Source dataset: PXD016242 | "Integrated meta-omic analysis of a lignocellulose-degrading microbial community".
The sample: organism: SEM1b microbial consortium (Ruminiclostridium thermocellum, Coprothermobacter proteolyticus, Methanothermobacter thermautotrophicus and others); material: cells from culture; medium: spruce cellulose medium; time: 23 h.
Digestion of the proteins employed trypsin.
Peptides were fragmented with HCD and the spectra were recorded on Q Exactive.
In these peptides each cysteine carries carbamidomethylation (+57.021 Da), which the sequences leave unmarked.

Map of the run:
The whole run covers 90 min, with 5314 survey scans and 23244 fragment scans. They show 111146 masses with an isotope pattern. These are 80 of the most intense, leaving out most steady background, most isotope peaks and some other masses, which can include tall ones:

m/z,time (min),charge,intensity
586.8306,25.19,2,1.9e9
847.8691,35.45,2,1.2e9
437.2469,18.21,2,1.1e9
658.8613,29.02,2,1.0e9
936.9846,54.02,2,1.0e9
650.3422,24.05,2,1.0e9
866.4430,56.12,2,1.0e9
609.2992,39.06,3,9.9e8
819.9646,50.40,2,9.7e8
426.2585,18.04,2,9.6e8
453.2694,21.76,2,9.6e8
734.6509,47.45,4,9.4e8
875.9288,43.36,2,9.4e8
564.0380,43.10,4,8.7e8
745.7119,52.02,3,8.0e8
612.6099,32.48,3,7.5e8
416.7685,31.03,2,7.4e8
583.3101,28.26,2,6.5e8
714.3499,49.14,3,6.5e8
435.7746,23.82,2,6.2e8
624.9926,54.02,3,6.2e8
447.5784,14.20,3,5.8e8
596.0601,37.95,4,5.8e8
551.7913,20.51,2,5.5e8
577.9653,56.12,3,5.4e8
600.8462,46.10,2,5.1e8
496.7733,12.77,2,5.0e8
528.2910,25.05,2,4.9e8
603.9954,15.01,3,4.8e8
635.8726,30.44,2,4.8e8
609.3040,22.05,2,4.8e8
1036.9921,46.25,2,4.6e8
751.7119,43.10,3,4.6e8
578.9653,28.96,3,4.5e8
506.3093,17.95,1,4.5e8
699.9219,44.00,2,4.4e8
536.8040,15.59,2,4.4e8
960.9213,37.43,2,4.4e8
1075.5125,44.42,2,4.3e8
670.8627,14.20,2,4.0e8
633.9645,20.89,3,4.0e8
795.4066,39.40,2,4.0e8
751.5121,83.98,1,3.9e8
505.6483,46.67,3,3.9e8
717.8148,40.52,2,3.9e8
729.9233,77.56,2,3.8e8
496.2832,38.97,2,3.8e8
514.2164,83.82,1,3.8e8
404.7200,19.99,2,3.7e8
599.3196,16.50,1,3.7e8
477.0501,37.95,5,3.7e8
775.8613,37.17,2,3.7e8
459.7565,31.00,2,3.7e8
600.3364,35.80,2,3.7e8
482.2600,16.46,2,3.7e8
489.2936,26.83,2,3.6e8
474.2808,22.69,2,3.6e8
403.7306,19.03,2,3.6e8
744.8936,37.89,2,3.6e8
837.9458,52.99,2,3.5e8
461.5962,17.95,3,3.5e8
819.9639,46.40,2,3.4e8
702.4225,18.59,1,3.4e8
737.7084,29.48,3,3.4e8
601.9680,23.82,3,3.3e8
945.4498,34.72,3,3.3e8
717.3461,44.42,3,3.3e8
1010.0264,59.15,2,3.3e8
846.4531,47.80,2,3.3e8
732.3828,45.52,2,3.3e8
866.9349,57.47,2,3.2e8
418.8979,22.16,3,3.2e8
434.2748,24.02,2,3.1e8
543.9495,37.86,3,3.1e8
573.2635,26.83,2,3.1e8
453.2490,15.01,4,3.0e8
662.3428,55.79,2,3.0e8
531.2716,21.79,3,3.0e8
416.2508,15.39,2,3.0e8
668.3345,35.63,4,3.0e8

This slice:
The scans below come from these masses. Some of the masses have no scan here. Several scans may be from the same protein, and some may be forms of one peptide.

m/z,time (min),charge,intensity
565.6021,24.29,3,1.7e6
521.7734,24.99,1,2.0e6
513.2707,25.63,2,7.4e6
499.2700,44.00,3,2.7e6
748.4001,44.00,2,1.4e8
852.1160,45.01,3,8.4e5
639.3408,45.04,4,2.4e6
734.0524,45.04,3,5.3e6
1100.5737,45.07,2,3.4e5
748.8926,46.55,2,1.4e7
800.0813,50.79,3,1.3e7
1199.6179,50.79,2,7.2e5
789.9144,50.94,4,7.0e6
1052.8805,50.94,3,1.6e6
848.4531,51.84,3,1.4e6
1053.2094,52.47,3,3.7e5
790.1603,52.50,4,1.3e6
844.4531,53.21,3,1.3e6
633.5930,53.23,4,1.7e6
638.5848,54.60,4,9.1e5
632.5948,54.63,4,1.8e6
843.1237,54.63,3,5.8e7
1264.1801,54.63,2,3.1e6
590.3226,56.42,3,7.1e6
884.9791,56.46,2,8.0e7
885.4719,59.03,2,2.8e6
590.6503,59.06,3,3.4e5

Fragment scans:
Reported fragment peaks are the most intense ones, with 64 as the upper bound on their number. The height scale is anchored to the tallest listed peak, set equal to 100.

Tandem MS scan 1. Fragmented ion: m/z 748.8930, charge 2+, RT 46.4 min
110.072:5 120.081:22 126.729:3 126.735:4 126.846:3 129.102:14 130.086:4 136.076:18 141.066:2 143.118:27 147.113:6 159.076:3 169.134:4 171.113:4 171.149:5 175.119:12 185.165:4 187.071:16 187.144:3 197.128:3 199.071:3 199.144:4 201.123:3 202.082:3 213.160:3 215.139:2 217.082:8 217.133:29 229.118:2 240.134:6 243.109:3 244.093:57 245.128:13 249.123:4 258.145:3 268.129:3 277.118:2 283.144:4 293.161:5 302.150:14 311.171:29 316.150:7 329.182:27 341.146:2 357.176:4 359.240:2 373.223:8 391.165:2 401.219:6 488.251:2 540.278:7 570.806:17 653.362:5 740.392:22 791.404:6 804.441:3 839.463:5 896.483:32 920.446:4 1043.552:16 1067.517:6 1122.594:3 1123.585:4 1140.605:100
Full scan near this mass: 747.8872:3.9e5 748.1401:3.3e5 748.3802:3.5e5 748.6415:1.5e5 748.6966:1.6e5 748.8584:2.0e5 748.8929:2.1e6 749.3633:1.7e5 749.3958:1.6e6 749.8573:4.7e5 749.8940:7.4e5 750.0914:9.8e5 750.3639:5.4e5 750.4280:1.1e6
Proposed peptide: AN[+0.9840]GIPFGVSITYTR, probability 0.98
Source protein: Fe-S oxidoreductase (COPRO5265_1239, B5Y9U8, Coprothermobacter proteolyticus)
Peak assignments:
110.072 5 unassigned
120.081 22 imm. F
126.729 3 unassigned
126.735 4 unassigned
126.846 3 unassigned
129.102 14 unassigned
130.086 4 unassigned
136.076 18 imm. Y
141.066 2 unassigned
143.118 27 int GI-CO
147.113 6 unassigned
159.076 3 a2
169.134 4 unassigned
171.113 4 int GI
171.149 5 unassigned
175.119 12 y1
185.165 4 unassigned
187.071 16 b2
187.144 3 int IT-CO
197.128 3 int IT-H2O
199.071 3 unassigned
199.144 4 unassigned
201.123 3 int SI
202.082 3 unassigned
213.160 3 unassigned
215.139 2 int IT
217.082 8 unassigned
217.133 29 int PF-CO
229.118 2 unassigned
240.134 6 unassigned
243.109 3 unassigned
244.093 57 b3
245.128 13 int PF
249.123 4 unassigned
258.145 3 unassigned
268.129 3 unassigned
277.118 2 unassigned
283.144 4 unassigned
293.161 5 unassigned
302.150 14 int PFG
311.171 29 unassigned
316.150 7 unassigned
329.182 27 a4
341.146 2 unassigned
357.176 4 b4
359.240 2 unassigned
373.223 8 unassigned
391.165 2 unassigned
401.219 6 int PFGV
488.251 2 int PFGVS
540.278 7 y4
570.806 17 y10^2+
653.362 5 y5
740.392 22 y6
791.404 6 unassigned
804.441 3 unassigned
839.463 5 y7
896.483 32 y8
920.446 4 unassigned
1043.552 16 y9
1067.517 6 unassigned
1122.594 3 y10-H2O
1123.585 4 y10-NH3
1140.605 100 y10

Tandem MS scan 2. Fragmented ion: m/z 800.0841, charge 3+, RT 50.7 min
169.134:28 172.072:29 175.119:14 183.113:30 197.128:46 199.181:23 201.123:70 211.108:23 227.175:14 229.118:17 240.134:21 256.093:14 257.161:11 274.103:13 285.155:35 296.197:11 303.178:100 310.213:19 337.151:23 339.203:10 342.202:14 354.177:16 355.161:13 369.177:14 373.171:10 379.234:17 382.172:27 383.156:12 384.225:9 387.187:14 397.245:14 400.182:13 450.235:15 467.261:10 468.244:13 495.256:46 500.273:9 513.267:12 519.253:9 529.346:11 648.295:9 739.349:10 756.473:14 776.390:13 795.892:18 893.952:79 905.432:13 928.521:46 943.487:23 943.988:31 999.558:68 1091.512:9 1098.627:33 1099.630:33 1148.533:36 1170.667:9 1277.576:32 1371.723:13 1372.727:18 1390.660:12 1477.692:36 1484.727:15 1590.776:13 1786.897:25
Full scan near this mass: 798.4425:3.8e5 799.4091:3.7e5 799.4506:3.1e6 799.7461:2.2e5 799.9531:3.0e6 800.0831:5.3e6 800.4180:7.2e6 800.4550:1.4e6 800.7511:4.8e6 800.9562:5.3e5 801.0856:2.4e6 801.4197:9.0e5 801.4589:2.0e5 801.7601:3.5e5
Proposed peptide: EVGNIVPVISIEGWEKETDQR, probability 0.99
Source protein: Fe-S oxidoreductase (COPRO5265_1239, B5Y9U8, Coprothermobacter proteolyticus)
Peak assignments:
169.134 28 int VP-CO
172.072 29 int GN
175.119 14 y1
183.113 30 unassigned
197.128 46 int VP
199.181 23 unassigned
201.123 70 a2
211.108 23 b2-H2O
227.175 14 unassigned
229.118 17 b2
240.134 21 unassigned
256.093 14 unassigned
257.161 11 unassigned
274.103 13 unassigned
285.155 35 int GNI
296.197 11 int VPV
303.178 100 y2
310.213 19 int IVP
337.151 23 unassigned
339.203 10 unassigned
342.202 14 unassigned
354.177 16 unassigned
355.161 13 unassigned
369.177 14 int EKE-H2O
373.171 10 unassigned
379.234 17 unassigned
382.172 27 b4-H2O
383.156 12 b4-NH3
384.225 9 int VGNI
387.187 14 int EKE
397.245 14 int PVIS
400.182 13 b4
450.235 15 unassigned
467.261 10 unassigned
468.244 13 unassigned
495.256 46 b5-H2O
500.273 9 unassigned
513.267 12 b5
519.253 9 y4
529.346 11 unassigned
648.295 9 y5
739.349 10 y12^2+
756.473 14 unassigned
776.390 13 y6
795.892 18 y13^2+
893.952 79 y15^2+
905.432 13 y7
928.521 46 unassigned
943.487 23 y16^2+
943.988 31 y16^2+ iso1
999.558 68 unassigned
1091.512 9 y8
1098.627 33 unassigned
1099.630 33 unassigned
1148.533 36 y9
1170.667 9 unassigned
1277.576 32 y10
1371.723 13 unassigned
1372.727 18 unassigned
1390.660 12 y11
1477.692 36 y12
1484.727 15 unassigned
1590.776 13 y13
1786.897 25 y15

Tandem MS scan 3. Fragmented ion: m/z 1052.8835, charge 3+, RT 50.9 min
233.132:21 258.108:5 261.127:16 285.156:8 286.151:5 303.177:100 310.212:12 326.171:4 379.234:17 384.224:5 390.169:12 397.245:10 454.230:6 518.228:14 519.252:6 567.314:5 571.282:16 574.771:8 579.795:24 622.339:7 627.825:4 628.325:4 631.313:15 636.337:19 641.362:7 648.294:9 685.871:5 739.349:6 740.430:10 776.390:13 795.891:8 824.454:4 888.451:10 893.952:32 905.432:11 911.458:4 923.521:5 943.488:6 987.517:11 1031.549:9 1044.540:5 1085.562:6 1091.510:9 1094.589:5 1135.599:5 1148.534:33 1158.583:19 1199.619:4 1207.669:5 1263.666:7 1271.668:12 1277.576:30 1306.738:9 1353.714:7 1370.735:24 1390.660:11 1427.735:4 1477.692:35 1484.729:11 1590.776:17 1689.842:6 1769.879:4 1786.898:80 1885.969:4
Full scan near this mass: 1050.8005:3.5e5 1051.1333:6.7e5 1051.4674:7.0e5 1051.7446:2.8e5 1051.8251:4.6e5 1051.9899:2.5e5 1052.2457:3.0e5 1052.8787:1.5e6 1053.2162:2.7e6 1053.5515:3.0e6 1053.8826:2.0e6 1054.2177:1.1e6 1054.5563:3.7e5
Compared with scan 2, the neutral mass is about 758.40 Da heavier. Shared peaks include scan 2's y11, y12, y12^2+, y13, y13^2+, y15, y15^2+ and y16^2+. Moved by the same mass: that scan's b2 to 987.517 (b8 here), b4 to 1158.583 (b10 here), b5 to 1271.668 (b11 here).
Proposed peptide: M[+15.9949]IEQLKEVGNIVPVISIEGWEKETDQR, probability 0.99
Source protein: Fe-S oxidoreductase (COPRO5265_1239, B5Y9U8, Coprothermobacter proteolyticus)
Peak assignments:
233.132 21 a2
258.108 5 int EQ
261.127 16 b2
285.156 8 int GNI
286.151 5 y2-NH3
303.177 100 y2
310.212 12 int IVP
326.171 4 b3-CH4SO
379.234 17 unassigned
384.224 5 int VGNI
390.169 12 b3
397.245 10 int PVIS
454.230 6 b4-CH4SO
518.228 14 b4
519.252 6 y4
567.314 5 b5-CH4SO
571.282 16 b10-NH3^2+
574.771 8 y9^2+
579.795 24 b10^2+
622.339 7 unassigned
627.825 4 b11-NH3^2+
628.325 4 b11-NH3^2+ iso1
631.313 15 b5
636.337 19 b11^2+
641.362 7 unassigned
648.294 9 y5
685.871 5 b12^2+
739.349 6 y12^2+
740.430 10 unassigned
776.390 13 y6
795.891 8 y13^2+
824.454 4 b7-CH4SO
888.451 10 b7
893.952 32 y15^2+
905.432 11 y7
911.458 4 unassigned
923.521 5 b8-CH4SO
943.488 6 y16^2+
987.517 11 b8
1031.549 9 parent-CH4SO^3+
1044.540 5 b9
1085.562 6 y19^2+
1091.510 9 y8
1094.589 5 b10-CH4SO
1135.599 5 unassigned
1148.534 33 y9
1158.583 19 b10
1199.619 4 y21^2+
1207.669 5 b11-CH4SO
1263.666 7 y22^2+
1271.668 12 b11
1277.576 30 y10
1306.738 9 b12-CH4SO
1353.714 7 b12-NH3
1370.735 24 b12
1390.660 11 y11
1427.735 4 b25^2+
1477.692 35 y12
1484.729 11 unassigned
1590.776 17 y13
1689.842 6 y14
1769.879 4 y15-NH3
1786.898 80 y15
1885.969 4 y16

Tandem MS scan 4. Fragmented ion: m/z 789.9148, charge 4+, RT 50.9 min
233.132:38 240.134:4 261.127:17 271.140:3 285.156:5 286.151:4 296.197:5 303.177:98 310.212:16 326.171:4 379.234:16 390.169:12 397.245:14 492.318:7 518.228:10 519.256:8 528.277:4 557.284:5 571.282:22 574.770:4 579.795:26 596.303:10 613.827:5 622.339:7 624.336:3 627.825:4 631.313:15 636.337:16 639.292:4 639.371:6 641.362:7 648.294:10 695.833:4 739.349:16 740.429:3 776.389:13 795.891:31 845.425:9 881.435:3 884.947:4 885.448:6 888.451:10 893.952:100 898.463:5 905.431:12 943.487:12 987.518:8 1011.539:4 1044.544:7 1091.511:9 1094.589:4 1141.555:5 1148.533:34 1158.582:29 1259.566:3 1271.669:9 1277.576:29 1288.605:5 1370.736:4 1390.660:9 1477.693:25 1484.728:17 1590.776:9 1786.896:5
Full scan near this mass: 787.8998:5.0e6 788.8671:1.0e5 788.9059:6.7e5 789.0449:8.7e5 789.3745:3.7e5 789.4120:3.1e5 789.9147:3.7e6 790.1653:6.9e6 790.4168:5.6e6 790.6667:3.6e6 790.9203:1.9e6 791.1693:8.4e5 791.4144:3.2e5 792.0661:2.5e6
Same neutral mass as scan 3, in a different charge state and at about the same time. The peaks in common include scan 3's y11, y12, y12^2+, y13, y13^2+, y15, y15^2+ and y16^2+.
Proposed peptide: M[+15.9949]IEQLKEVGNIVPVISIEGWEKETDQR, probability 0.99
Source protein: Fe-S oxidoreductase (COPRO5265_1239, B5Y9U8, Coprothermobacter proteolyticus)
Peak assignments:
233.132 38 a2
240.134 4 unassigned
261.127 17 b2
271.140 3 int VGN
285.156 5 int GNI
286.151 4 y2-NH3
296.197 5 int VPV
303.177 98 y2
310.212 16 int IVP
326.171 4 b3-CH4SO
379.234 16 unassigned
390.169 12 b3
397.245 14 int PVIS
492.318 7 unassigned
518.228 10 b4
519.256 8 y4
528.277 4 unassigned
557.284 5 unassigned
571.282 22 b10-NH3^2+
574.770 4 y9^2+
579.795 26 b10^2+
596.303 10 y15^3+
613.827 5 unassigned
622.339 7 unassigned
624.336 3 unassigned
627.825 4 b11-NH3^2+
631.313 15 b5
636.337 16 b11^2+
639.292 4 y10^2+
639.371 6 int PVISIE
641.362 7 unassigned
648.294 10 y5
695.833 4 y11^2+
739.349 16 y12^2+
740.429 3 unassigned
776.389 13 y6
795.891 31 y13^2+
845.425 9 y14^2+
881.435 3 unassigned
884.947 4 y15-H2O^2+
885.448 6 y15-NH3^2+
888.451 10 b7
893.952 100 y15^2+
898.463 5 unassigned
905.431 12 y7
943.487 12 y16^2+
987.518 8 b8
1011.539 4 unassigned
1044.544 7 b9
1091.511 9 y8
1094.589 4 b10-CH4SO
1141.555 5 b10-NH3
1148.533 34 y9
1158.582 29 b10
1259.566 3 y10-H2O
1271.669 9 b11
1277.576 29 y10
1288.605 5 unassigned
1370.736 4 b12
1390.660 9 y11
1477.693 25 y12
1484.728 17 unassigned
1590.776 9 y13
1786.896 5 y15

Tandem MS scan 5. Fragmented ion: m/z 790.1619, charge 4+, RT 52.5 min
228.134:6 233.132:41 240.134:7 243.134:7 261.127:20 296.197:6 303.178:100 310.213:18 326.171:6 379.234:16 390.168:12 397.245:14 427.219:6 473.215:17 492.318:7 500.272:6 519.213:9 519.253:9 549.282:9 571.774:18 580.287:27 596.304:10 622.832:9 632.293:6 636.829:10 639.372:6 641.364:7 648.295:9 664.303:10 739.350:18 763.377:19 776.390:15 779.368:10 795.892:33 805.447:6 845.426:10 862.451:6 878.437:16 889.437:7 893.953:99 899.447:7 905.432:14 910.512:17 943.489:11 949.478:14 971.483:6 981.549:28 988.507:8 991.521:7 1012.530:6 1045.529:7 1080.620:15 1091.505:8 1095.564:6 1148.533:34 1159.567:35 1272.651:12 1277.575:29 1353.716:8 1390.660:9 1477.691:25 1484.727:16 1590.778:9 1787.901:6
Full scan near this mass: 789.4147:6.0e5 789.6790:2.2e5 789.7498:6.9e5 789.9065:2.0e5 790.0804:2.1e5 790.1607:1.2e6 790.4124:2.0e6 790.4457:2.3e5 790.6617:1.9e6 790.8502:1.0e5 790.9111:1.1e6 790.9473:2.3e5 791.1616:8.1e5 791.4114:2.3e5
Compared with scan 4, this peptide measures about 0.99 Da heavier. Shared peaks include that scan's y12, y12^2+, y13, y13^2+, y14^2+, y15^2+, y15^3+ and y16^2+. Moved by the same mass: that scan's b4 to 519.213, b5 to 632.293, b7 to 889.437, b8 to 988.507, b9 to 1045.529.
Proposed peptide: M[+15.9949]IEQ[+0.9840]LKEVGNIVPVISIEGWEKETDQR, probability 0.99
Source protein: Fe-S oxidoreductase (COPRO5265_1239, B5Y9U8, Coprothermobacter proteolyticus)
Peak assignments:
228.134 6 int NI
233.132 41 a2
240.134 7 unassigned
243.134 7 int IE
261.127 20 b2
296.197 6 int VPV
303.178 100 y2
310.213 18 int IVP
326.171 6 b3-CH4SO
379.234 16 unassigned
390.168 12 b3
397.245 14 int PVIS
427.219 6 unassigned
473.215 17 unassigned
492.318 7 unassigned
500.272 6 int EQ[+0.9840]LK
519.213 9 b4
519.253 9 y4
549.282 9 unassigned
571.774 18 b10-NH3^2+
580.287 27 b10^2+
596.304 10 y15^3+
622.832 9 unassigned
632.293 6 b5
636.829 10 b11^2+
639.372 6 int PVISIE
641.364 7 unassigned
648.295 9 y5
664.303 10 unassigned
739.350 18 y12^2+
763.377 19 unassigned
776.390 15 y6
779.368 10 unassigned
795.892 33 y13^2+
805.447 6 unassigned
845.426 10 y14^2+
862.451 6 unassigned
878.437 16 unassigned
889.437 7 b7
893.953 99 y15^2+
899.447 7 unassigned
905.432 14 y7
910.512 17 unassigned
943.489 11 y16^2+
949.478 14 unassigned
971.483 6 b8-NH3
981.549 28 unassigned
988.507 8 b8
991.521 7 y17-NH3^2+
1012.530 6 unassigned
1045.529 7 b9
1080.620 15 unassigned
1091.505 8 y8
1095.564 6 b10-CH4SO
1148.533 34 y9
1159.567 35 b10
1272.651 12 b11
1277.575 29 y10
1353.716 8 b12-H2O
1390.660 9 y11
1477.691 25 y12
1484.727 16 unassigned
1590.778 9 y13
1787.901 6 unassigned

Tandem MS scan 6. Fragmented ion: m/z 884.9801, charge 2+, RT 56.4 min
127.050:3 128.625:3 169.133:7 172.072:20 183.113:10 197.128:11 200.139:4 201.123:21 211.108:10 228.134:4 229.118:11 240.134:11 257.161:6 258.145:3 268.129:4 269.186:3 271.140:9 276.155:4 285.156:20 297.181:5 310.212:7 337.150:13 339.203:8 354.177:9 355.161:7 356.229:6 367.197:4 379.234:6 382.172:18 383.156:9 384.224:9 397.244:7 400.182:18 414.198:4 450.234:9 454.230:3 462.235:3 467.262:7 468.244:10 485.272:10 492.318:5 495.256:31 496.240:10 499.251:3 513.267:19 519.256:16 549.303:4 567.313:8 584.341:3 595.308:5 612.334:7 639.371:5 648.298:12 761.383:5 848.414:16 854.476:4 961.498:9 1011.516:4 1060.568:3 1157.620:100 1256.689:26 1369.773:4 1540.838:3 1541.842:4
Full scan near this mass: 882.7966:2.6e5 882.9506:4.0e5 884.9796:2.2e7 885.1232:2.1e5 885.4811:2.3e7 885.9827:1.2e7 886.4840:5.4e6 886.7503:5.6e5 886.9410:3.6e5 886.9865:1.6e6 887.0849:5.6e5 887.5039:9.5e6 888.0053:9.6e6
Relative to scan 2, the neutral mass is about 629.28 Da lighter. Recurring here: that scan's b2, b4 and b5. Shifted by that mass: scan 2's y7 to 276.155 (y2 here), y8 to 462.235 (y3 here), y9 to 519.256 (y4 here), y10 to 648.298 (y5 here), y11 to 761.383 (y6 here).
Proposed peptide: EVGNIVPVISIEGWEK, probability 0.99
Source protein: Fe-S oxidoreductase (COPRO5265_1239, B5Y9U8, Coprothermobacter proteolyticus)
Peak assignments:
127.050 3 unassigned
128.625 3 unassigned
169.133 7 int VP-CO
172.072 20 int GN
183.113 10 unassigned
197.128 11 int VP
200.139 4 int NI-CO
201.123 21 a2
211.108 10 b2-H2O
228.134 4 int NI
229.118 11 b2
240.134 11 unassigned
257.161 6 unassigned
258.145 3 a3
268.129 4 b3-H2O
269.186 3 unassigned
271.140 9 int VGN
276.155 4 y2
285.156 20 int GNI
297.181 5 unassigned
310.212 7 int IVP
337.150 13 unassigned
339.203 8 unassigned
354.177 9 unassigned
355.161 7 unassigned
356.229 6 unassigned
367.197 4 unassigned
379.234 6 unassigned
382.172 18 b4-H2O
383.156 9 b4-NH3
384.224 9 int VGNI
397.244 7 int PVIS
400.182 18 b4
414.198 4 unassigned
450.234 9 unassigned
454.230 3 unassigned
462.235 3 y3
467.262 7 unassigned
468.244 10 unassigned
485.272 10 a5
492.318 5 unassigned
495.256 31 b5-H2O
496.240 10 b5-NH3
499.251 3 unassigned
513.267 19 b5
519.256 16 y4
549.303 4 unassigned
567.313 8 unassigned
584.341 3 a6
595.308 5 b6-NH3
612.334 7 b6
639.371 5 int PVISIE
648.298 12 y5
761.383 5 y6
848.414 16 y7
854.476 4 unassigned
961.498 9 y8
1011.516 4 unassigned
1060.568 3 y9
1157.620 100 y10
1256.689 26 y11
1369.773 4 y12
1540.838 3 y14
1541.842 4 y14 iso1

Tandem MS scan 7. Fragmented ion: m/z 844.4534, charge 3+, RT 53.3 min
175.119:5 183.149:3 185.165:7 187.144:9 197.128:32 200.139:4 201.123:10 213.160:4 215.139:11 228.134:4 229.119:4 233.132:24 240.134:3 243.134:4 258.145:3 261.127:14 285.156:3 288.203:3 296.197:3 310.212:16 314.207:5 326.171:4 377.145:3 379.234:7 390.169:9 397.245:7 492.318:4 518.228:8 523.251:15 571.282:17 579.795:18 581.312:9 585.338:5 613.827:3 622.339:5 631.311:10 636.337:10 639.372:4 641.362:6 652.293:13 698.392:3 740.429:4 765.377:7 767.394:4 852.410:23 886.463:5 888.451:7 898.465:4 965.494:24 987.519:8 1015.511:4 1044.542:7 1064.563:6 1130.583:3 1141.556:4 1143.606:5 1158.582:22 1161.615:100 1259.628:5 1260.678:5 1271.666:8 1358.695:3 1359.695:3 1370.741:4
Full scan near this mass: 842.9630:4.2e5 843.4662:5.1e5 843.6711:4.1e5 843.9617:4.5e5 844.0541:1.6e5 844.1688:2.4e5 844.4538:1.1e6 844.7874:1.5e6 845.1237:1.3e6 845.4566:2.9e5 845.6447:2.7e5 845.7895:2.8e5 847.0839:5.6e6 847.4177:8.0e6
Against scan 3, this peptide measures about 625.29 Da lighter. Shared peaks include that scan's b7, b8, b9, b10, b10^2+, b11, b11^2+ and b12. Moved by the same mass: scan 3's y9 to 523.251 (y4 here), y10 to 652.293 (y5 here), y11 to 765.377 (y6 here), y12 to 852.410 (y7 here), y13 to 965.494 (y8 here).
Proposed peptide: M[+15.9949]IEQLKEVGNIVPVISIEGW[+3.9949]EK, probability 0.85
Source protein: Fe-S oxidoreductase (COPRO5265_1239, B5Y9U8, Coprothermobacter proteolyticus)
Peak assignments:
175.119 5 unassigned
183.149 3 unassigned
185.165 7 int IV-CO
187.144 9 unassigned
197.128 32 b2-CH4SO
200.139 4 int NI-CO
201.123 10 int IS
213.160 4 int IV
215.139 11 int IE-CO
228.134 4 int NI
229.119 4 int EV
233.132 24 a2
240.134 3 unassigned
243.134 4 int IE
258.145 3 y2-H2O
261.127 14 b2
285.156 3 int GNI
288.203 3 unassigned
296.197 3 int VPV
310.212 16 int IVP
314.207 5 int ISI
326.171 4 b3-CH4SO
377.145 3 int EGW[+3.9949]
379.234 7 unassigned
390.169 9 b3
397.245 7 int PVIS
492.318 4 unassigned
518.228 8 b4
523.251 15 y4
571.282 17 b10-NH3^2+
579.795 18 b10^2+
581.312 9 y10^2+
585.338 5 unassigned
613.827 3 unassigned
622.339 5 unassigned
631.311 10 b5
636.337 10 b11^2+
639.372 4 int PVISIE
641.362 6 unassigned
652.293 13 y5
698.392 3 unassigned
740.429 4 unassigned
765.377 7 y6
767.394 4 unassigned
852.410 23 y7
886.463 5 unassigned
888.451 7 b7
898.465 4 unassigned
965.494 24 y8
987.519 8 b8
1015.511 4 unassigned
1044.542 7 b9
1064.563 6 y9
1130.583 3 a10
1141.556 4 b10-NH3
1143.606 5 y10-H2O
1158.582 22 b10
1161.615 100 y10
1259.628 5 unassigned
1260.678 5 y11
1271.666 8 b11
1358.695 3 unassigned
1359.695 3 unassigned
1370.741 4 b12

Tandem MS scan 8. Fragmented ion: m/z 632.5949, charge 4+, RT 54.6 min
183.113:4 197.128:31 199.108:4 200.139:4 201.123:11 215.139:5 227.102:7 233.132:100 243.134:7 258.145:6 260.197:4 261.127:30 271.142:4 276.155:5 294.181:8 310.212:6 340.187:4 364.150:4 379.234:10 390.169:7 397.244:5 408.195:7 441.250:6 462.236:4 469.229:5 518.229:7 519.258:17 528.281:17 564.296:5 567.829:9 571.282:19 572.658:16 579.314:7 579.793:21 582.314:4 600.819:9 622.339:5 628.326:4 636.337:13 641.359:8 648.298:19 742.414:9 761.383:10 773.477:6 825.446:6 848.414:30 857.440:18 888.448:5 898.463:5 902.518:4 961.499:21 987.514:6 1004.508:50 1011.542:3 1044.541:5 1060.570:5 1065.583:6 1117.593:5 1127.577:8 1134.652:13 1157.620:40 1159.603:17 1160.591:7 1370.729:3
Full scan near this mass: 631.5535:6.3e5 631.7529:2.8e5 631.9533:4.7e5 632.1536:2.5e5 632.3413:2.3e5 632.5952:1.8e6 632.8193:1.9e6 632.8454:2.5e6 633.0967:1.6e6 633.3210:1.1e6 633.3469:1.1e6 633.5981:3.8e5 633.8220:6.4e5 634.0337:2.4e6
Against scan 7, this peptide measures about 3.99 Da lighter. The peaks in common include scan 7's b3, b4, b7, b8, b9, b10^2+, b11^2+ and b12. Moved by the same mass: scan 7's y4 to 519.258, y5 to 648.298, y6 to 761.383, y7 to 848.414, y8 to 961.499.
Proposed peptide: M[+15.9949]IEQLKEVGNIVPVISIEGWEK, probability 0.99
Source protein: Fe-S oxidoreductase (COPRO5265_1239, B5Y9U8, Coprothermobacter proteolyticus)
Peak assignments:
183.113 4 int IS-H2O
197.128 31 b2-CH4SO
199.108 4 unassigned
200.139 4 unassigned
201.123 11 int IS
215.139 5 int IE-CO
227.102 7 unassigned
233.132 100 a2
243.134 7 int IE
258.145 6 y2-H2O
260.197 4 unassigned
261.127 30 b2
271.142 4 int VGN
276.155 5 y2
294.181 8 unassigned
310.212 6 int IVP
340.187 4 unassigned
364.150 4 unassigned
379.234 10 unassigned
390.169 7 b3
397.244 5 int PVIS
408.195 7 unassigned
441.250 6 unassigned
462.236 4 y3
469.229 5 unassigned
518.229 7 b4
519.258 17 y4
528.281 17 unassigned
564.296 5 unassigned
567.829 9 unassigned
571.282 19 b10-NH3^2+
572.658 16 unassigned
579.314 7 y10^2+
579.793 21 b10^2+
582.314 4 unassigned
600.819 9 unassigned
622.339 5 unassigned
628.326 4 unassigned
636.337 13 b11^2+
641.359 8 unassigned
648.298 19 y5
742.414 9 y13^2+
761.383 10 y6
773.477 6 unassigned
825.446 6 unassigned
848.414 30 y7
857.440 18 unassigned
888.448 5 b7
898.463 5 unassigned
902.518 4 unassigned
961.499 21 y8
987.514 6 b8
1004.508 50 unassigned
1011.542 3 unassigned
1044.541 5 b9
1060.570 5 y9
1065.583 6 unassigned
1117.593 5 b20-H2O^2+
1127.577 8 unassigned
1134.652 13 unassigned
1157.620 40 y10
1159.603 17 unassigned
1160.591 7 unassigned
1370.729 3 b12
Likely co-fragmented peptide: M[+15.9949]IFDTISFFK (2+), giving y2 294.181, b3 408.195, y3 441.250, y4 528.281, y7 857.440, y8 1004.508

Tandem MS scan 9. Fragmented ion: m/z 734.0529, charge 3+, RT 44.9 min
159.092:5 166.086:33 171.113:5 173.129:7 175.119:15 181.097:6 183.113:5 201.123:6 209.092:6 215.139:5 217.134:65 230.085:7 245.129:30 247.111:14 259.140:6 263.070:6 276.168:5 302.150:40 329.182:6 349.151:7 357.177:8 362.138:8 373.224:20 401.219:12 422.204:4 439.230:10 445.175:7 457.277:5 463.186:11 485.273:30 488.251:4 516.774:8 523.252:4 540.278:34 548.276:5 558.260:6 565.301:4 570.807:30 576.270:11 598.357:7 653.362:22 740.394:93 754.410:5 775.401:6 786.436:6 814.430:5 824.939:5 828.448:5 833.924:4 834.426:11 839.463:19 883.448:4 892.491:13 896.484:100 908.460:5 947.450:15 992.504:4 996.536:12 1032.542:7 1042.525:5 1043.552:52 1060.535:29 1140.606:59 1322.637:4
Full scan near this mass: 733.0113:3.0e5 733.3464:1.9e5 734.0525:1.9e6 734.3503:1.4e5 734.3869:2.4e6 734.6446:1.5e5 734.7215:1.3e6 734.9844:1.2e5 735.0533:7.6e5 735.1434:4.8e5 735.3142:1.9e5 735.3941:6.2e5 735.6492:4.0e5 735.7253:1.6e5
Compared with scan 1, this peptide measures about 703.37 Da heavier. The peaks in common include scan 1's y4, y5, y6, y7, y8, y9, y10 and y10^2+. Shifted by that mass: scan 1's b3 to 947.450 (b9 here), b4 to 1060.535 (b10 here).
Proposed peptide: VM[+15.9949]DTLKAN[+0.9840]GIPFGVSITYTR, probability 0.95
Source protein: Fe-S oxidoreductase (COPRO5265_1239, B5Y9U8, Coprothermobacter proteolyticus)
Peak assignments:
159.092 5 unassigned
166.086 33 unassigned
171.113 5 int GI
173.129 7 int SI-CO
175.119 15 y1
181.097 6 unassigned
183.113 5 b2-CH4SO
201.123 6 int SI
209.092 6 unassigned
215.139 5 int TL
217.134 65 int PF-CO
230.085 7 unassigned
245.129 30 int PF
247.111 14 b2
259.140 6 y2-NH3
263.070 6 int M[+15.9949]D
276.168 5 y2
302.150 40 int PFG
329.182 6 unassigned
349.151 7 unassigned
357.177 8 int AN[+0.9840]GI
362.138 8 b3
373.224 20 unassigned
401.219 12 int PFGV
422.204 4 y3-NH3
439.230 10 y3
445.175 7 b4-H2O
457.277 5 unassigned
463.186 11 b4
485.273 30 unassigned
488.251 4 int PFGVS
516.774 8 unassigned
523.252 4 y4-NH3
540.278 34 y4
548.276 5 a5
558.260 6 b5-H2O
565.301 4 unassigned
570.807 30 y10^2+
576.270 11 b5
598.357 7 unassigned
653.362 22 y5
740.394 93 y6
754.410 5 unassigned
775.401 6 b7
786.436 6 unassigned
814.430 5 unassigned
824.939 5 unassigned
828.448 5 unassigned
833.924 4 unassigned
834.426 11 unassigned
839.463 19 y7
883.448 4 b9-CH4SO
892.491 13 unassigned
896.484 100 y8
908.460 5 unassigned
947.450 15 b9
992.504 4 unassigned
996.536 12 b10-CH4SO
1032.542 7 a10
1042.525 5 b10-H2O
1043.552 52 y9
1060.535 29 b10
1140.606 59 y10
1322.637 4 unassigned

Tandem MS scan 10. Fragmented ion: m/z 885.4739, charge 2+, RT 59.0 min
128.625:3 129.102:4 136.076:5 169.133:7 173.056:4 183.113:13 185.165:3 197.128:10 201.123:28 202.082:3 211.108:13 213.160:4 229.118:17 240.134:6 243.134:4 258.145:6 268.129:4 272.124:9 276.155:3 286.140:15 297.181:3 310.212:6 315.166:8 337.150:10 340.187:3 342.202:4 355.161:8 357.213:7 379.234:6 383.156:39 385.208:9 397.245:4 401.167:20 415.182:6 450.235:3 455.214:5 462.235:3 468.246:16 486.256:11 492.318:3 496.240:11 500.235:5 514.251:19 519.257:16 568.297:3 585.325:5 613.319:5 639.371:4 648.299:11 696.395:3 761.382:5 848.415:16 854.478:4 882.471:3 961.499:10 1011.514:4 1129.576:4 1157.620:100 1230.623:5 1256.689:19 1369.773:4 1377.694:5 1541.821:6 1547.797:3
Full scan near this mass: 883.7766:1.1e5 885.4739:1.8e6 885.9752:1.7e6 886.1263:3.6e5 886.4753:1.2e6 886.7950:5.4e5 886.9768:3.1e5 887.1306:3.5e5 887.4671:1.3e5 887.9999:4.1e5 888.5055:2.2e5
Compared with scan 6, this peptide measures about 0.99 Da heavier. The peaks in common include scan 6's y4, y5, y6, y7, y8, y10, y11 and y12. Moved by the same mass: scan 6's b4 to 401.167, b5 to 514.251, b6 to 613.319, y14 to 1541.821.
Proposed peptide: EVGN[+0.9840]IVPVISIEGWEK, probability 0.99
Source protein: Fe-S oxidoreductase (COPRO5265_1239, B5Y9U8, Coprothermobacter proteolyticus)
Peak assignments:
128.625 3 unassigned
129.102 4 y1-H2O
136.076 5 unassigned
169.133 7 int VP-CO
173.056 4 int GN[+0.9840]
183.113 13 unassigned
185.165 3 int IV-CO
197.128 10 int VP
201.123 28 a2
202.082 3 unassigned
211.108 13 b2-H2O
213.160 4 int IV
229.118 17 b2
240.134 6 unassigned
243.134 4 int IE
258.145 6 a3
268.129 4 b3-H2O
272.124 9 int VGN[+0.9840]
276.155 3 y2
286.140 15 b3
297.181 3 unassigned
310.212 6 int IVP
315.166 8 unassigned
337.150 10 unassigned
340.187 3 unassigned
342.202 4 unassigned
355.161 8 unassigned
357.213 7 unassigned
379.234 6 unassigned
383.156 39 b4-H2O
385.208 9 int VGN[+0.9840]I
397.245 4 int PVIS
401.167 20 b4
415.182 6 unassigned
450.235 3 unassigned
455.214 5 unassigned
462.235 3 y3
468.246 16 unassigned
486.256 11 a5
492.318 3 unassigned
496.240 11 b5-H2O
500.235 5 unassigned
514.251 19 b5
519.257 16 y4
568.297 3 unassigned
585.325 5 a6
613.319 5 b6
639.371 4 int PVISIE
648.299 11 y5
696.395 3 unassigned
761.382 5 y6
848.415 16 y7
854.478 4 unassigned
882.471 3 unassigned
961.499 10 y8
1011.514 4 unassigned
1129.576 4 unassigned
1157.620 100 y10
1230.623 5 unassigned
1256.689 19 y11
1369.773 4 y12
1377.694 5 unassigned
1541.821 6 y14
1547.797 3 unassigned

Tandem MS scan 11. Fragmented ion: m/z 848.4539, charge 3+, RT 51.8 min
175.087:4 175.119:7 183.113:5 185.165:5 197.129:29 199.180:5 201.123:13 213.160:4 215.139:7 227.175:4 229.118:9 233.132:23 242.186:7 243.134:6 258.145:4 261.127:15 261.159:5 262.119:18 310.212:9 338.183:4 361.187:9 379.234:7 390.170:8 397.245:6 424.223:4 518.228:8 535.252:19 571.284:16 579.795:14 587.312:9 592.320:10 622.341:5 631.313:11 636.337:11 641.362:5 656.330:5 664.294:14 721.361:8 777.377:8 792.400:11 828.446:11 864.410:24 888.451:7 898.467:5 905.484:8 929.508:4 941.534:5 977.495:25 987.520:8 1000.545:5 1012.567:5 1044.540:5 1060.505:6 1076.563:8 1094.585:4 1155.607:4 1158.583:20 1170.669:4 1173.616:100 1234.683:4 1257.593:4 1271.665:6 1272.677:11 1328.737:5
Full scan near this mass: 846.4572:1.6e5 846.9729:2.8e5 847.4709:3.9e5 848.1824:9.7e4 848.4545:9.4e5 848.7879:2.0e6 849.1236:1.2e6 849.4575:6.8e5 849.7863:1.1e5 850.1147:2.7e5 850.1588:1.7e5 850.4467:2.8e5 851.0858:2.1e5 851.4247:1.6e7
Compared with scan 8, the neutral mass is about 15.99 Da heavier. Shared peaks include scan 8's b2, b3, b4, b7, b8, b9, b10^2+ and b11^2+. Shifted by that mass: scan 8's y4 to 535.252, y5 to 664.294, y6 to 777.377, y7 to 864.410, y8 to 977.495.
Proposed peptide: M[+15.9949]IEQLKEVGNIVPVISIEGW[+15.9949]EK, probability 0.75
Source protein: Fe-S oxidoreductase (COPRO5265_1239, B5Y9U8, Coprothermobacter proteolyticus), if the peptide is right
Peak assignments:
175.087 4 unassigned
175.119 7 unassigned
183.113 5 int IS-H2O
185.165 5 int IV-CO
197.129 29 b2-CH4SO
199.180 5 unassigned
201.123 13 int IS
213.160 4 int IV
215.139 7 int IE-CO
227.175 4 unassigned
229.118 9 int EV
233.132 23 a2
242.186 7 int LK
243.134 6 int IE
258.145 4 y2-H2O
261.127 15 b2
261.159 5 unassigned
262.119 18 unassigned
310.212 9 int IVP
338.183 4 unassigned
361.187 9 unassigned
379.234 7 unassigned
390.170 8 b3
397.245 6 int PVIS
424.223 4 unassigned
518.228 8 b4
535.252 19 y4
571.284 16 b10-NH3^2+
579.795 14 b10^2+
587.312 9 y10^2+
592.320 10 unassigned
622.341 5 unassigned
631.313 11 b5
636.337 11 b11^2+
641.362 5 unassigned
656.330 5 unassigned
664.294 14 y5
721.361 8 unassigned
777.377 8 y6
792.400 11 unassigned
828.446 11 unassigned
864.410 24 y7
888.451 7 b7
898.467 5 unassigned
905.484 8 unassigned
929.508 4 unassigned
941.534 5 unassigned
977.495 25 y8
987.520 8 b8
1000.545 5 unassigned
1012.567 5 unassigned
1044.540 5 b9
1060.505 6 unassigned
1076.563 8 y9
1094.585 4 b10-CH4SO
1155.607 4 y10-H2O
1158.583 20 b10
1170.669 4 unassigned
1173.616 100 y10
1234.683 4 unassigned
1257.593 4 unassigned
1271.665 6 b11
1272.677 11 y11
1328.737 5 unassigned

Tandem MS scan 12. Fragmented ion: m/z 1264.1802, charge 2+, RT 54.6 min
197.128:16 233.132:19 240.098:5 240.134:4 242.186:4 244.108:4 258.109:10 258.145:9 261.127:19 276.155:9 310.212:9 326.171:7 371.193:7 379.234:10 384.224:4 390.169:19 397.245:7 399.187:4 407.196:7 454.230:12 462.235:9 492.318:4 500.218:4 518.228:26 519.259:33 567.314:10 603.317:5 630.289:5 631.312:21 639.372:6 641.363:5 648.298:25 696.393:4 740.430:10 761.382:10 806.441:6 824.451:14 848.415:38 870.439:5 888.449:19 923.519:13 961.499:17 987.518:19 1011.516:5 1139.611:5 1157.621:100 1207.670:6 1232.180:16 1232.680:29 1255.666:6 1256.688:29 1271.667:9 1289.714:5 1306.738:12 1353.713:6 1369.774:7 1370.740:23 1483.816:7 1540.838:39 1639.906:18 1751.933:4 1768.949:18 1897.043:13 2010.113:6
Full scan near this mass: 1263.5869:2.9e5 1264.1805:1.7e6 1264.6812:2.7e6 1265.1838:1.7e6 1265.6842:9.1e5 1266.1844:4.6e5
Same neutral mass as scan 8, in a different charge state and at about the same time. The peaks in common include that scan's y2, y3, y4, y5, y6, y7, y8 and y10.
Proposed peptide: M[+15.9949]IEQLKEVGNIVPVISIEGWEK, probability 0.99
Source protein: Fe-S oxidoreductase (COPRO5265_1239, B5Y9U8, Coprothermobacter proteolyticus)
Peak assignments:
197.128 16 b2-CH4SO
233.132 19 a2
240.098 5 int EQ-H2O
240.134 4 unassigned
242.186 4 int LK
244.108 4 int GW
258.109 10 int EQ
258.145 9 y2-H2O
261.127 19 b2
276.155 9 y2
310.212 9 int IVP
326.171 7 b3-CH4SO
371.193 7 int IEQ
379.234 10 unassigned
384.224 4 int VGNI
390.169 19 b3
397.245 7 int PVIS
399.187 4 unassigned
407.196 7 unassigned
454.230 12 b4-CH4SO
462.235 9 y3
492.318 4 unassigned
500.218 4 b4-H2O
518.228 26 b4
519.259 33 y4
567.314 10 b5-CH4SO
603.317 5 a5
630.289 5 y5-H2O
631.312 21 b5
639.372 6 int PVISIE
641.363 5 unassigned
648.298 25 y5
696.393 4 unassigned
740.430 10 unassigned
761.382 10 y6
806.441 6 unassigned
824.451 14 b7-CH4SO
848.415 38 y7
870.439 5 b7-H2O
888.449 19 b7
923.519 13 b8-CH4SO
961.499 17 y8
987.518 19 b8
1011.516 5 unassigned
1139.611 5 y10-H2O
1157.621 100 y10
1207.670 6 b11-CH4SO
1232.180 16 parent-CH4SO^2+
1232.680 29 parent-CH4SO^2+ iso1
1255.666 6 parent-NH3^2+
1256.688 29 y11
1271.667 9 b11
1289.714 5 unassigned
1306.738 12 b12-CH4SO
1353.713 6 b12-NH3
1369.774 7 y12
1370.740 23 b12
1483.816 7 y13
1540.838 39 y14
1639.906 18 y15
1751.933 4 y16-NH3
1768.949 18 y16
1897.043 13 y17
2010.113 6 y18

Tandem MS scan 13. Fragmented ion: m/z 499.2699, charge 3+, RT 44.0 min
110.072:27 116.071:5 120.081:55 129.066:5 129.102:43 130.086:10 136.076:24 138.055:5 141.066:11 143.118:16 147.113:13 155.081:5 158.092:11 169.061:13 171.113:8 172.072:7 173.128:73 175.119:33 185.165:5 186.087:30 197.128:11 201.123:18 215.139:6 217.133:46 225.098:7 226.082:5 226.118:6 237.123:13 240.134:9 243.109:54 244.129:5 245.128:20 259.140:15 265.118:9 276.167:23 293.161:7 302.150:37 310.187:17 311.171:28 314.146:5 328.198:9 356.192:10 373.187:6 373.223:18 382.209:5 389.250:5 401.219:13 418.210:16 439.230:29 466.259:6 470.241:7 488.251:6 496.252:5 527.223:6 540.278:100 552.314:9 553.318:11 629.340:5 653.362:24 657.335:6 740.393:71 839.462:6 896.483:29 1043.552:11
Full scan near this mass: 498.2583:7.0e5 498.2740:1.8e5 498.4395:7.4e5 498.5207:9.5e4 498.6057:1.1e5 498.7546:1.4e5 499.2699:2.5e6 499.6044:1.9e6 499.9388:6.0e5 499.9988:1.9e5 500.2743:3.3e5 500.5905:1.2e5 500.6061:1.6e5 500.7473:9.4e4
Against scan 1, this peptide measures about 0.98 Da lighter. The peaks in common include that scan's y1, y4, y5, y6, y7, y8 and y9. Moved by the same mass: scan 1's b2 to 186.087, b3 to 243.109, b4 to 356.192.
Proposed peptide: ANGIPFGVSITYTR, probability 0.99
Source protein: Fe-S oxidoreductase (COPRO5265_1239, B5Y9U8, Coprothermobacter proteolyticus)
Peak assignments:
110.072 27 unassigned
116.071 5 unassigned
120.081 55 imm. F
129.066 5 unassigned
129.102 43 unassigned
130.086 10 unassigned
136.076 24 imm. Y
138.055 5 unassigned
141.066 11 unassigned
143.118 16 int GI-CO
147.113 13 unassigned
155.081 5 unassigned
158.092 11 a2
169.061 13 b2-NH3
171.113 8 int GI
172.072 7 int NG
173.128 73 int SI-CO
175.119 33 y1
185.165 5 unassigned
186.087 30 b2
197.128 11 int IT-H2O
201.123 18 int SI
215.139 6 int IT
217.133 46 int PF-CO
225.098 7 b3-H2O
226.082 5 b3-NH3
226.118 6 int GVS-H2O
237.123 13 int TY-CO
240.134 9 unassigned
243.109 54 b3
244.129 5 int GVS
245.128 20 int PF
259.140 15 y2-NH3
265.118 9 int TY
276.167 23 y2
293.161 7 unassigned
302.150 37 int PFG
310.187 17 unassigned
311.171 28 unassigned
314.146 5 unassigned
328.198 9 a4
356.192 10 b4
373.187 6 unassigned
373.223 18 unassigned
382.209 5 int NGIP
389.250 5 unassigned
401.219 13 int PFGV
418.210 16 unassigned
439.230 29 y3
466.259 6 unassigned
470.241 7 unassigned
488.251 6 int PFGVS
496.252 5 unassigned
527.223 6 unassigned
540.278 100 y4
552.314 9 unassigned
553.318 11 unassigned
629.340 5 a7
653.362 24 y5
657.335 6 b7
740.393 71 y6
839.462 6 y7
896.483 29 y8
1043.552 11 y9

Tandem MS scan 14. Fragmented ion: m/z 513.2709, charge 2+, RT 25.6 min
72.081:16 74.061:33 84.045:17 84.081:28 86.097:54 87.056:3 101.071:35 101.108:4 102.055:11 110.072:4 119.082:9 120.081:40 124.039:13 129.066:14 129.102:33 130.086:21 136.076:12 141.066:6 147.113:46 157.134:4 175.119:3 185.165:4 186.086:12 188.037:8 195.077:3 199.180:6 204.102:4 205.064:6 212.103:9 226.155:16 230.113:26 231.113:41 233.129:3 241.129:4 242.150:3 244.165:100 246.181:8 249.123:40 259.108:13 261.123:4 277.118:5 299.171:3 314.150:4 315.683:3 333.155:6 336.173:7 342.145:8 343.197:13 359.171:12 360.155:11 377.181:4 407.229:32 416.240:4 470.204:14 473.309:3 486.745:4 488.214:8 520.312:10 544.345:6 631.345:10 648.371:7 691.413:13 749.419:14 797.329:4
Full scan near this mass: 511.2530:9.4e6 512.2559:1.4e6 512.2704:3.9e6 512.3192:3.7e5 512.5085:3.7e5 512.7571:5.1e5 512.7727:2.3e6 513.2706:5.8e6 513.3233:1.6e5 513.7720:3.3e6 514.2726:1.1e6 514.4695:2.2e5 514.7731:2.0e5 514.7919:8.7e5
Proposed peptide: GAGM[+15.9949]FANIVK via the M+2 peak, probability 0.95
Source protein: Fe-S oxidoreductase (COPRO5265_1239, B5Y9U8, Coprothermobacter proteolyticus)
Peak assignments:
72.081 16 imm. V
74.061 33 unassigned
84.045 17 unassigned
84.081 28 imm. K-NH3
86.097 54 imm. L/I
87.056 3 imm. N
101.071 35 a2
101.108 4 imm. K
102.055 11 unassigned
110.072 4 unassigned
119.082 9 unassigned
120.081 40 imm. F
124.039 13 unassigned
129.066 14 b2
129.102 33 y1-H2O
130.086 21 y1-NH3
136.076 12 unassigned
141.066 6 unassigned
147.113 46 y1
157.134 4 unassigned
175.119 3 unassigned
185.165 4 unassigned
186.086 12 b3
188.037 8 unassigned
195.077 3 unassigned
199.180 6 unassigned
204.102 4 unassigned
205.064 6 unassigned
212.103 9 unassigned
226.155 16 unassigned
230.113 26 unassigned
231.113 41 unassigned
233.129 3 unassigned
241.129 4 unassigned
242.150 3 unassigned
244.165 100 unassigned
246.181 8 y2
249.123 40 unassigned
259.108 13 unassigned
261.123 4 unassigned
277.118 5 unassigned
299.171 3 int ANI
314.150 4 unassigned
315.683 3 unassigned
333.155 6 int FAN
336.173 7 unassigned
342.145 8 unassigned
343.197 13 unassigned
359.171 12 unassigned
360.155 11 unassigned
377.181 4 unassigned
407.229 32 unassigned
416.240 4 unassigned
470.204 14 unassigned
473.309 3 y4
486.745 4 unassigned
488.214 8 unassigned
520.312 10 unassigned
544.345 6 y5
631.345 10 unassigned
648.371 7 unassigned
691.413 13 y6
749.419 14 unassigned
797.329 4 unassigned
Likely co-fragmented peptide: EFTQIYPK (2+), giving y2 244.165, b2 277.118, y3 407.229, y4 520.312, y5 648.371, y6 749.419

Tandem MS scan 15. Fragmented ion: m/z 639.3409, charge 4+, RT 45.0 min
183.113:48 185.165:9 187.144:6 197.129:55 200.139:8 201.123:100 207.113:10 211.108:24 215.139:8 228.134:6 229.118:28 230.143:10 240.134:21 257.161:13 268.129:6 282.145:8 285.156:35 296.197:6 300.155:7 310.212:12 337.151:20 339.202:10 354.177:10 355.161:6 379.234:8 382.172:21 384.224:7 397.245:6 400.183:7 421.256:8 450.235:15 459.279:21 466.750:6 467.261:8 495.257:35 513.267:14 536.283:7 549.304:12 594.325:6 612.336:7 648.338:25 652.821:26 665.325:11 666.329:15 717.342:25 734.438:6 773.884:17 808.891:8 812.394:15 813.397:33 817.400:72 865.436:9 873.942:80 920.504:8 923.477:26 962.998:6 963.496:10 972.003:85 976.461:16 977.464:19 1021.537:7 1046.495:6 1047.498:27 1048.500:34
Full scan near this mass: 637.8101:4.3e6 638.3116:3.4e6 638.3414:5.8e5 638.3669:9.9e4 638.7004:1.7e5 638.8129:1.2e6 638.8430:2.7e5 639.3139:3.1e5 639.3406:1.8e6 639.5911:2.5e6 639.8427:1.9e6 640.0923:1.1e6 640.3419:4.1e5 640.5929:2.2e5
Relative to scan 2, the neutral mass is about 156.10 Da heavier. Shared peaks include that scan's b2, b4 and b5. Shifted by that mass, divided by the ion's charge: scan 2's y2 to 459.279 (y3 here), y12^2+ to 817.400 (y13^2+ here), y13^2+ to 873.942 (y14^2+ here), y15^2+ to 972.003 (y16^2+ here), y16^2+ to 1021.537 (y17^2+ here).
Proposed peptide: EVGNIVPVISIEGWEKETDQRR, probability 0.99
Source protein: Fe-S oxidoreductase (COPRO5265_1239, B5Y9U8, Coprothermobacter proteolyticus)
Peak assignments:
183.113 48 unassigned
185.165 9 unassigned
187.144 6 unassigned
197.129 55 int VP
200.139 8 int NI-CO
201.123 100 a2
207.113 10 unassigned
211.108 24 b2-H2O
215.139 8 unassigned
228.134 6 int NI
229.118 28 b2
230.143 10 y3^2+
240.134 21 unassigned
257.161 13 unassigned
268.129 6 b3-H2O
282.145 8 int IEG-H2O
285.156 35 int GNI
296.197 6 int VPV
300.155 7 int IEG
310.212 12 int IVP
337.151 20 unassigned
339.202 10 unassigned
354.177 10 unassigned
355.161 6 unassigned
379.234 8 unassigned
382.172 21 b4-H2O
384.224 7 int VGNI
397.245 6 int PVIS
400.183 7 b4
421.256 8 unassigned
450.235 15 unassigned
459.279 21 y3
466.750 6 y7^2+
467.261 8 unassigned
495.257 35 b5-H2O
513.267 14 b5
536.283 7 unassigned
549.304 12 unassigned
594.325 6 b6-H2O
612.336 7 b6
648.338 25 y16^3+
652.821 26 y10^2+
665.325 11 unassigned
666.329 15 unassigned
717.342 25 y11^2+
734.438 6 unassigned
773.884 17 y12^2+
808.891 8 y13-NH3^2+
812.394 15 unassigned
813.397 33 unassigned
817.400 72 y13^2+
865.436 9 y14-NH3^2+
873.942 80 y14^2+
920.504 8 unassigned
923.477 26 y15^2+
962.998 6 y16-H2O^2+
963.496 10 y16-NH3^2+
972.003 85 y16^2+
976.461 16 unassigned
977.464 19 unassigned
1021.537 7 y17^2+
1046.495 6 unassigned
1047.498 27 unassigned
1048.500 34 unassigned

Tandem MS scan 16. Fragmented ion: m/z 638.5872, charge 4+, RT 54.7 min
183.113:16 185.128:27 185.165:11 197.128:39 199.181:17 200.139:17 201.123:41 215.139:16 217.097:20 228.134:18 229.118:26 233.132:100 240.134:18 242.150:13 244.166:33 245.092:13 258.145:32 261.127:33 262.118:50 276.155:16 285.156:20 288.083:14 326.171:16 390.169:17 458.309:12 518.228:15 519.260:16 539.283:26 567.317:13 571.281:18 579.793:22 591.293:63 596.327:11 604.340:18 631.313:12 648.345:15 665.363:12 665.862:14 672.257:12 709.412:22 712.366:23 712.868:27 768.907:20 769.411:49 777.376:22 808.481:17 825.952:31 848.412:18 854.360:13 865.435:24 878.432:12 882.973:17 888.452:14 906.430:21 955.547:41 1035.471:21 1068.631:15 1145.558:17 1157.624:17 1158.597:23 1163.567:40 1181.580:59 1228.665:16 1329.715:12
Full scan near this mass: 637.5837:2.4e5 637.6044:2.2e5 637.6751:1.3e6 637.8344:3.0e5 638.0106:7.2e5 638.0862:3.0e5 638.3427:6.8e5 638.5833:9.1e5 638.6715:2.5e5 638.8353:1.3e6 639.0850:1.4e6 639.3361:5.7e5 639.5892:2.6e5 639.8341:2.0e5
Proposed peptide: M[+15.9949]IEQLKEVGNIVPVISIEGWEK with an aluminium ion in place of three protons (+23.958 Da); the site is not settled, probability 0.40
Source protein: Fe-S oxidoreductase (COPRO5265_1239, B5Y9U8, Coprothermobacter proteolyticus), if the peptide is right
Peak assignments:
183.113 16 unassigned
185.128 27 unassigned
185.165 11 unassigned
197.128 39 b2-CH4SO
199.181 17 unassigned
200.139 17 unassigned
201.123 41 unassigned
215.139 16 unassigned
217.097 20 unassigned
228.134 18 unassigned
229.118 26 unassigned
233.132 100 a2
240.134 18 unassigned
242.150 13 unassigned
244.166 33 unassigned
245.092 13 unassigned
258.145 32 y2-H2O
261.127 33 b2
262.118 50 unassigned
276.155 16 y2
285.156 20 int GNI
288.083 14 unassigned
326.171 16 b3-CH4SO
390.169 17 b3
458.309 12 unassigned
518.228 15 b4
519.260 16 y4
539.283 26 unassigned
567.317 13 b5-CH4SO
571.281 18 b10-NH3^2+
579.793 22 b10^2+
591.293 63 y10^2+
596.327 11 unassigned
604.340 18 unassigned
631.313 12 b5
648.345 15 unassigned
665.363 12 unassigned
665.862 14 unassigned
672.257 12 y5
709.412 22 unassigned
712.366 23 unassigned
712.868 27 unassigned
768.907 20 unassigned
769.411 49 unassigned
777.376 22 unassigned
808.481 17 unassigned
825.952 31 unassigned
848.412 18 unassigned
854.360 13 y7-H2O
865.435 24 unassigned
878.432 12 unassigned
882.973 17 unassigned
888.452 14 b7
906.430 21 unassigned
955.547 41 unassigned
1035.471 21 unassigned
1068.631 15 unassigned
1145.558 17 unassigned
1157.624 17 unassigned
1158.597 23 unassigned
1163.567 40 y10-H2O
1181.580 59 y10
1228.665 16 unassigned
1329.715 12 unassigned

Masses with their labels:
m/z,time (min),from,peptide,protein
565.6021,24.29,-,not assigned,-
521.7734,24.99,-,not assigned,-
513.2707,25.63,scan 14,GAGM[+15.9949]FANIVK via the M+2 peak,Fe-S oxidoreductase (B5Y9U8)
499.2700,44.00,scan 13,ANGIPFGVSITYTR,Fe-S oxidoreductase (B5Y9U8)
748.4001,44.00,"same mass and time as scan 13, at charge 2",ANGIPFGVSITYTR,Fe-S oxidoreductase (B5Y9U8)
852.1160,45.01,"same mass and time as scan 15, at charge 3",EVGNIVPVISIEGWEKETDQRR,Fe-S oxidoreductase (B5Y9U8)
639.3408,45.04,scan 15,EVGNIVPVISIEGWEKETDQRR,Fe-S oxidoreductase (B5Y9U8)
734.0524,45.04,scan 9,VM[+15.9949]DTLKAN[+0.9840]GIPFGVSITYTR,Fe-S oxidoreductase (B5Y9U8)
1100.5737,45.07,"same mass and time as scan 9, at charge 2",VM[+15.9949]DTLKAN[+0.9840]GIPFGVSITYTR,Fe-S oxidoreductase (B5Y9U8)
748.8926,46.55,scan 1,AN[+0.9840]GIPFGVSITYTR,Fe-S oxidoreductase (B5Y9U8)
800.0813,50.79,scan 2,EVGNIVPVISIEGWEKETDQR,Fe-S oxidoreductase (B5Y9U8)
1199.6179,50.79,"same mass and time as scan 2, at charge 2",EVGNIVPVISIEGWEKETDQR,Fe-S oxidoreductase (B5Y9U8)
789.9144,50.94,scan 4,M[+15.9949]IEQLKEVGNIVPVISIEGWEKETDQR,Fe-S oxidoreductase (B5Y9U8)
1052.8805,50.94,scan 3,M[+15.9949]IEQLKEVGNIVPVISIEGWEKETDQR,Fe-S oxidoreductase (B5Y9U8)
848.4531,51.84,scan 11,M[+15.9949]IEQLKEVGNIVPVISIEGW[+15.9949]EK (uncertain),"Fe-S oxidoreductase (B5Y9U8), if the peptide is right"
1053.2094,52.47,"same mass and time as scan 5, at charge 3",M[+15.9949]IEQ[+0.9840]LKEVGNIVPVISIEGWEKETDQR,Fe-S oxidoreductase (B5Y9U8)
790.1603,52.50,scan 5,M[+15.9949]IEQ[+0.9840]LKEVGNIVPVISIEGWEKETDQR,Fe-S oxidoreductase (B5Y9U8)
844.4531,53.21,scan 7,M[+15.9949]IEQLKEVGNIVPVISIEGW[+3.9949]EK,Fe-S oxidoreductase (B5Y9U8)
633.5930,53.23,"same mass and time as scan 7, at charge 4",M[+15.9949]IEQLKEVGNIVPVISIEGW[+3.9949]EK,Fe-S oxidoreductase (B5Y9U8)
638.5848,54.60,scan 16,M[+15.9949]IEQLKEVGNIVPVISIEGWEK + an aluminium ion in place of three protons (+23.958 Da) (site open) (only a guess),"Fe-S oxidoreductase (B5Y9U8), if the peptide is right"
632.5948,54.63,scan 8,M[+15.9949]IEQLKEVGNIVPVISIEGWEK,Fe-S oxidoreductase (B5Y9U8)
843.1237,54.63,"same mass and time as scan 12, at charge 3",M[+15.9949]IEQLKEVGNIVPVISIEGWEK,Fe-S oxidoreductase (B5Y9U8)
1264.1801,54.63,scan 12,M[+15.9949]IEQLKEVGNIVPVISIEGWEK,Fe-S oxidoreductase (B5Y9U8)
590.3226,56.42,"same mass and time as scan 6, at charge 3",EVGNIVPVISIEGWEK,Fe-S oxidoreductase (B5Y9U8)
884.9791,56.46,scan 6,EVGNIVPVISIEGWEK,Fe-S oxidoreductase (B5Y9U8)
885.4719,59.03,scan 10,EVGN[+0.9840]IVPVISIEGWEK,Fe-S oxidoreductase (B5Y9U8)
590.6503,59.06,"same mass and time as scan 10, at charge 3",EVGN[+0.9840]IVPVISIEGWEK,Fe-S oxidoreductase (B5Y9U8)

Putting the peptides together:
- Scans 1, 2, 3, 4, 5, 6, 7, 8, 9, 10, 12, 13, 14 and 15: 8 peptides of Fe-S oxidoreductase (COPRO5265_1239, B5Y9U8, Coprothermobacter proteolyticus). These scans cover residues 194-251 of its 477 residues. Scans 11 and 16 may belong here too.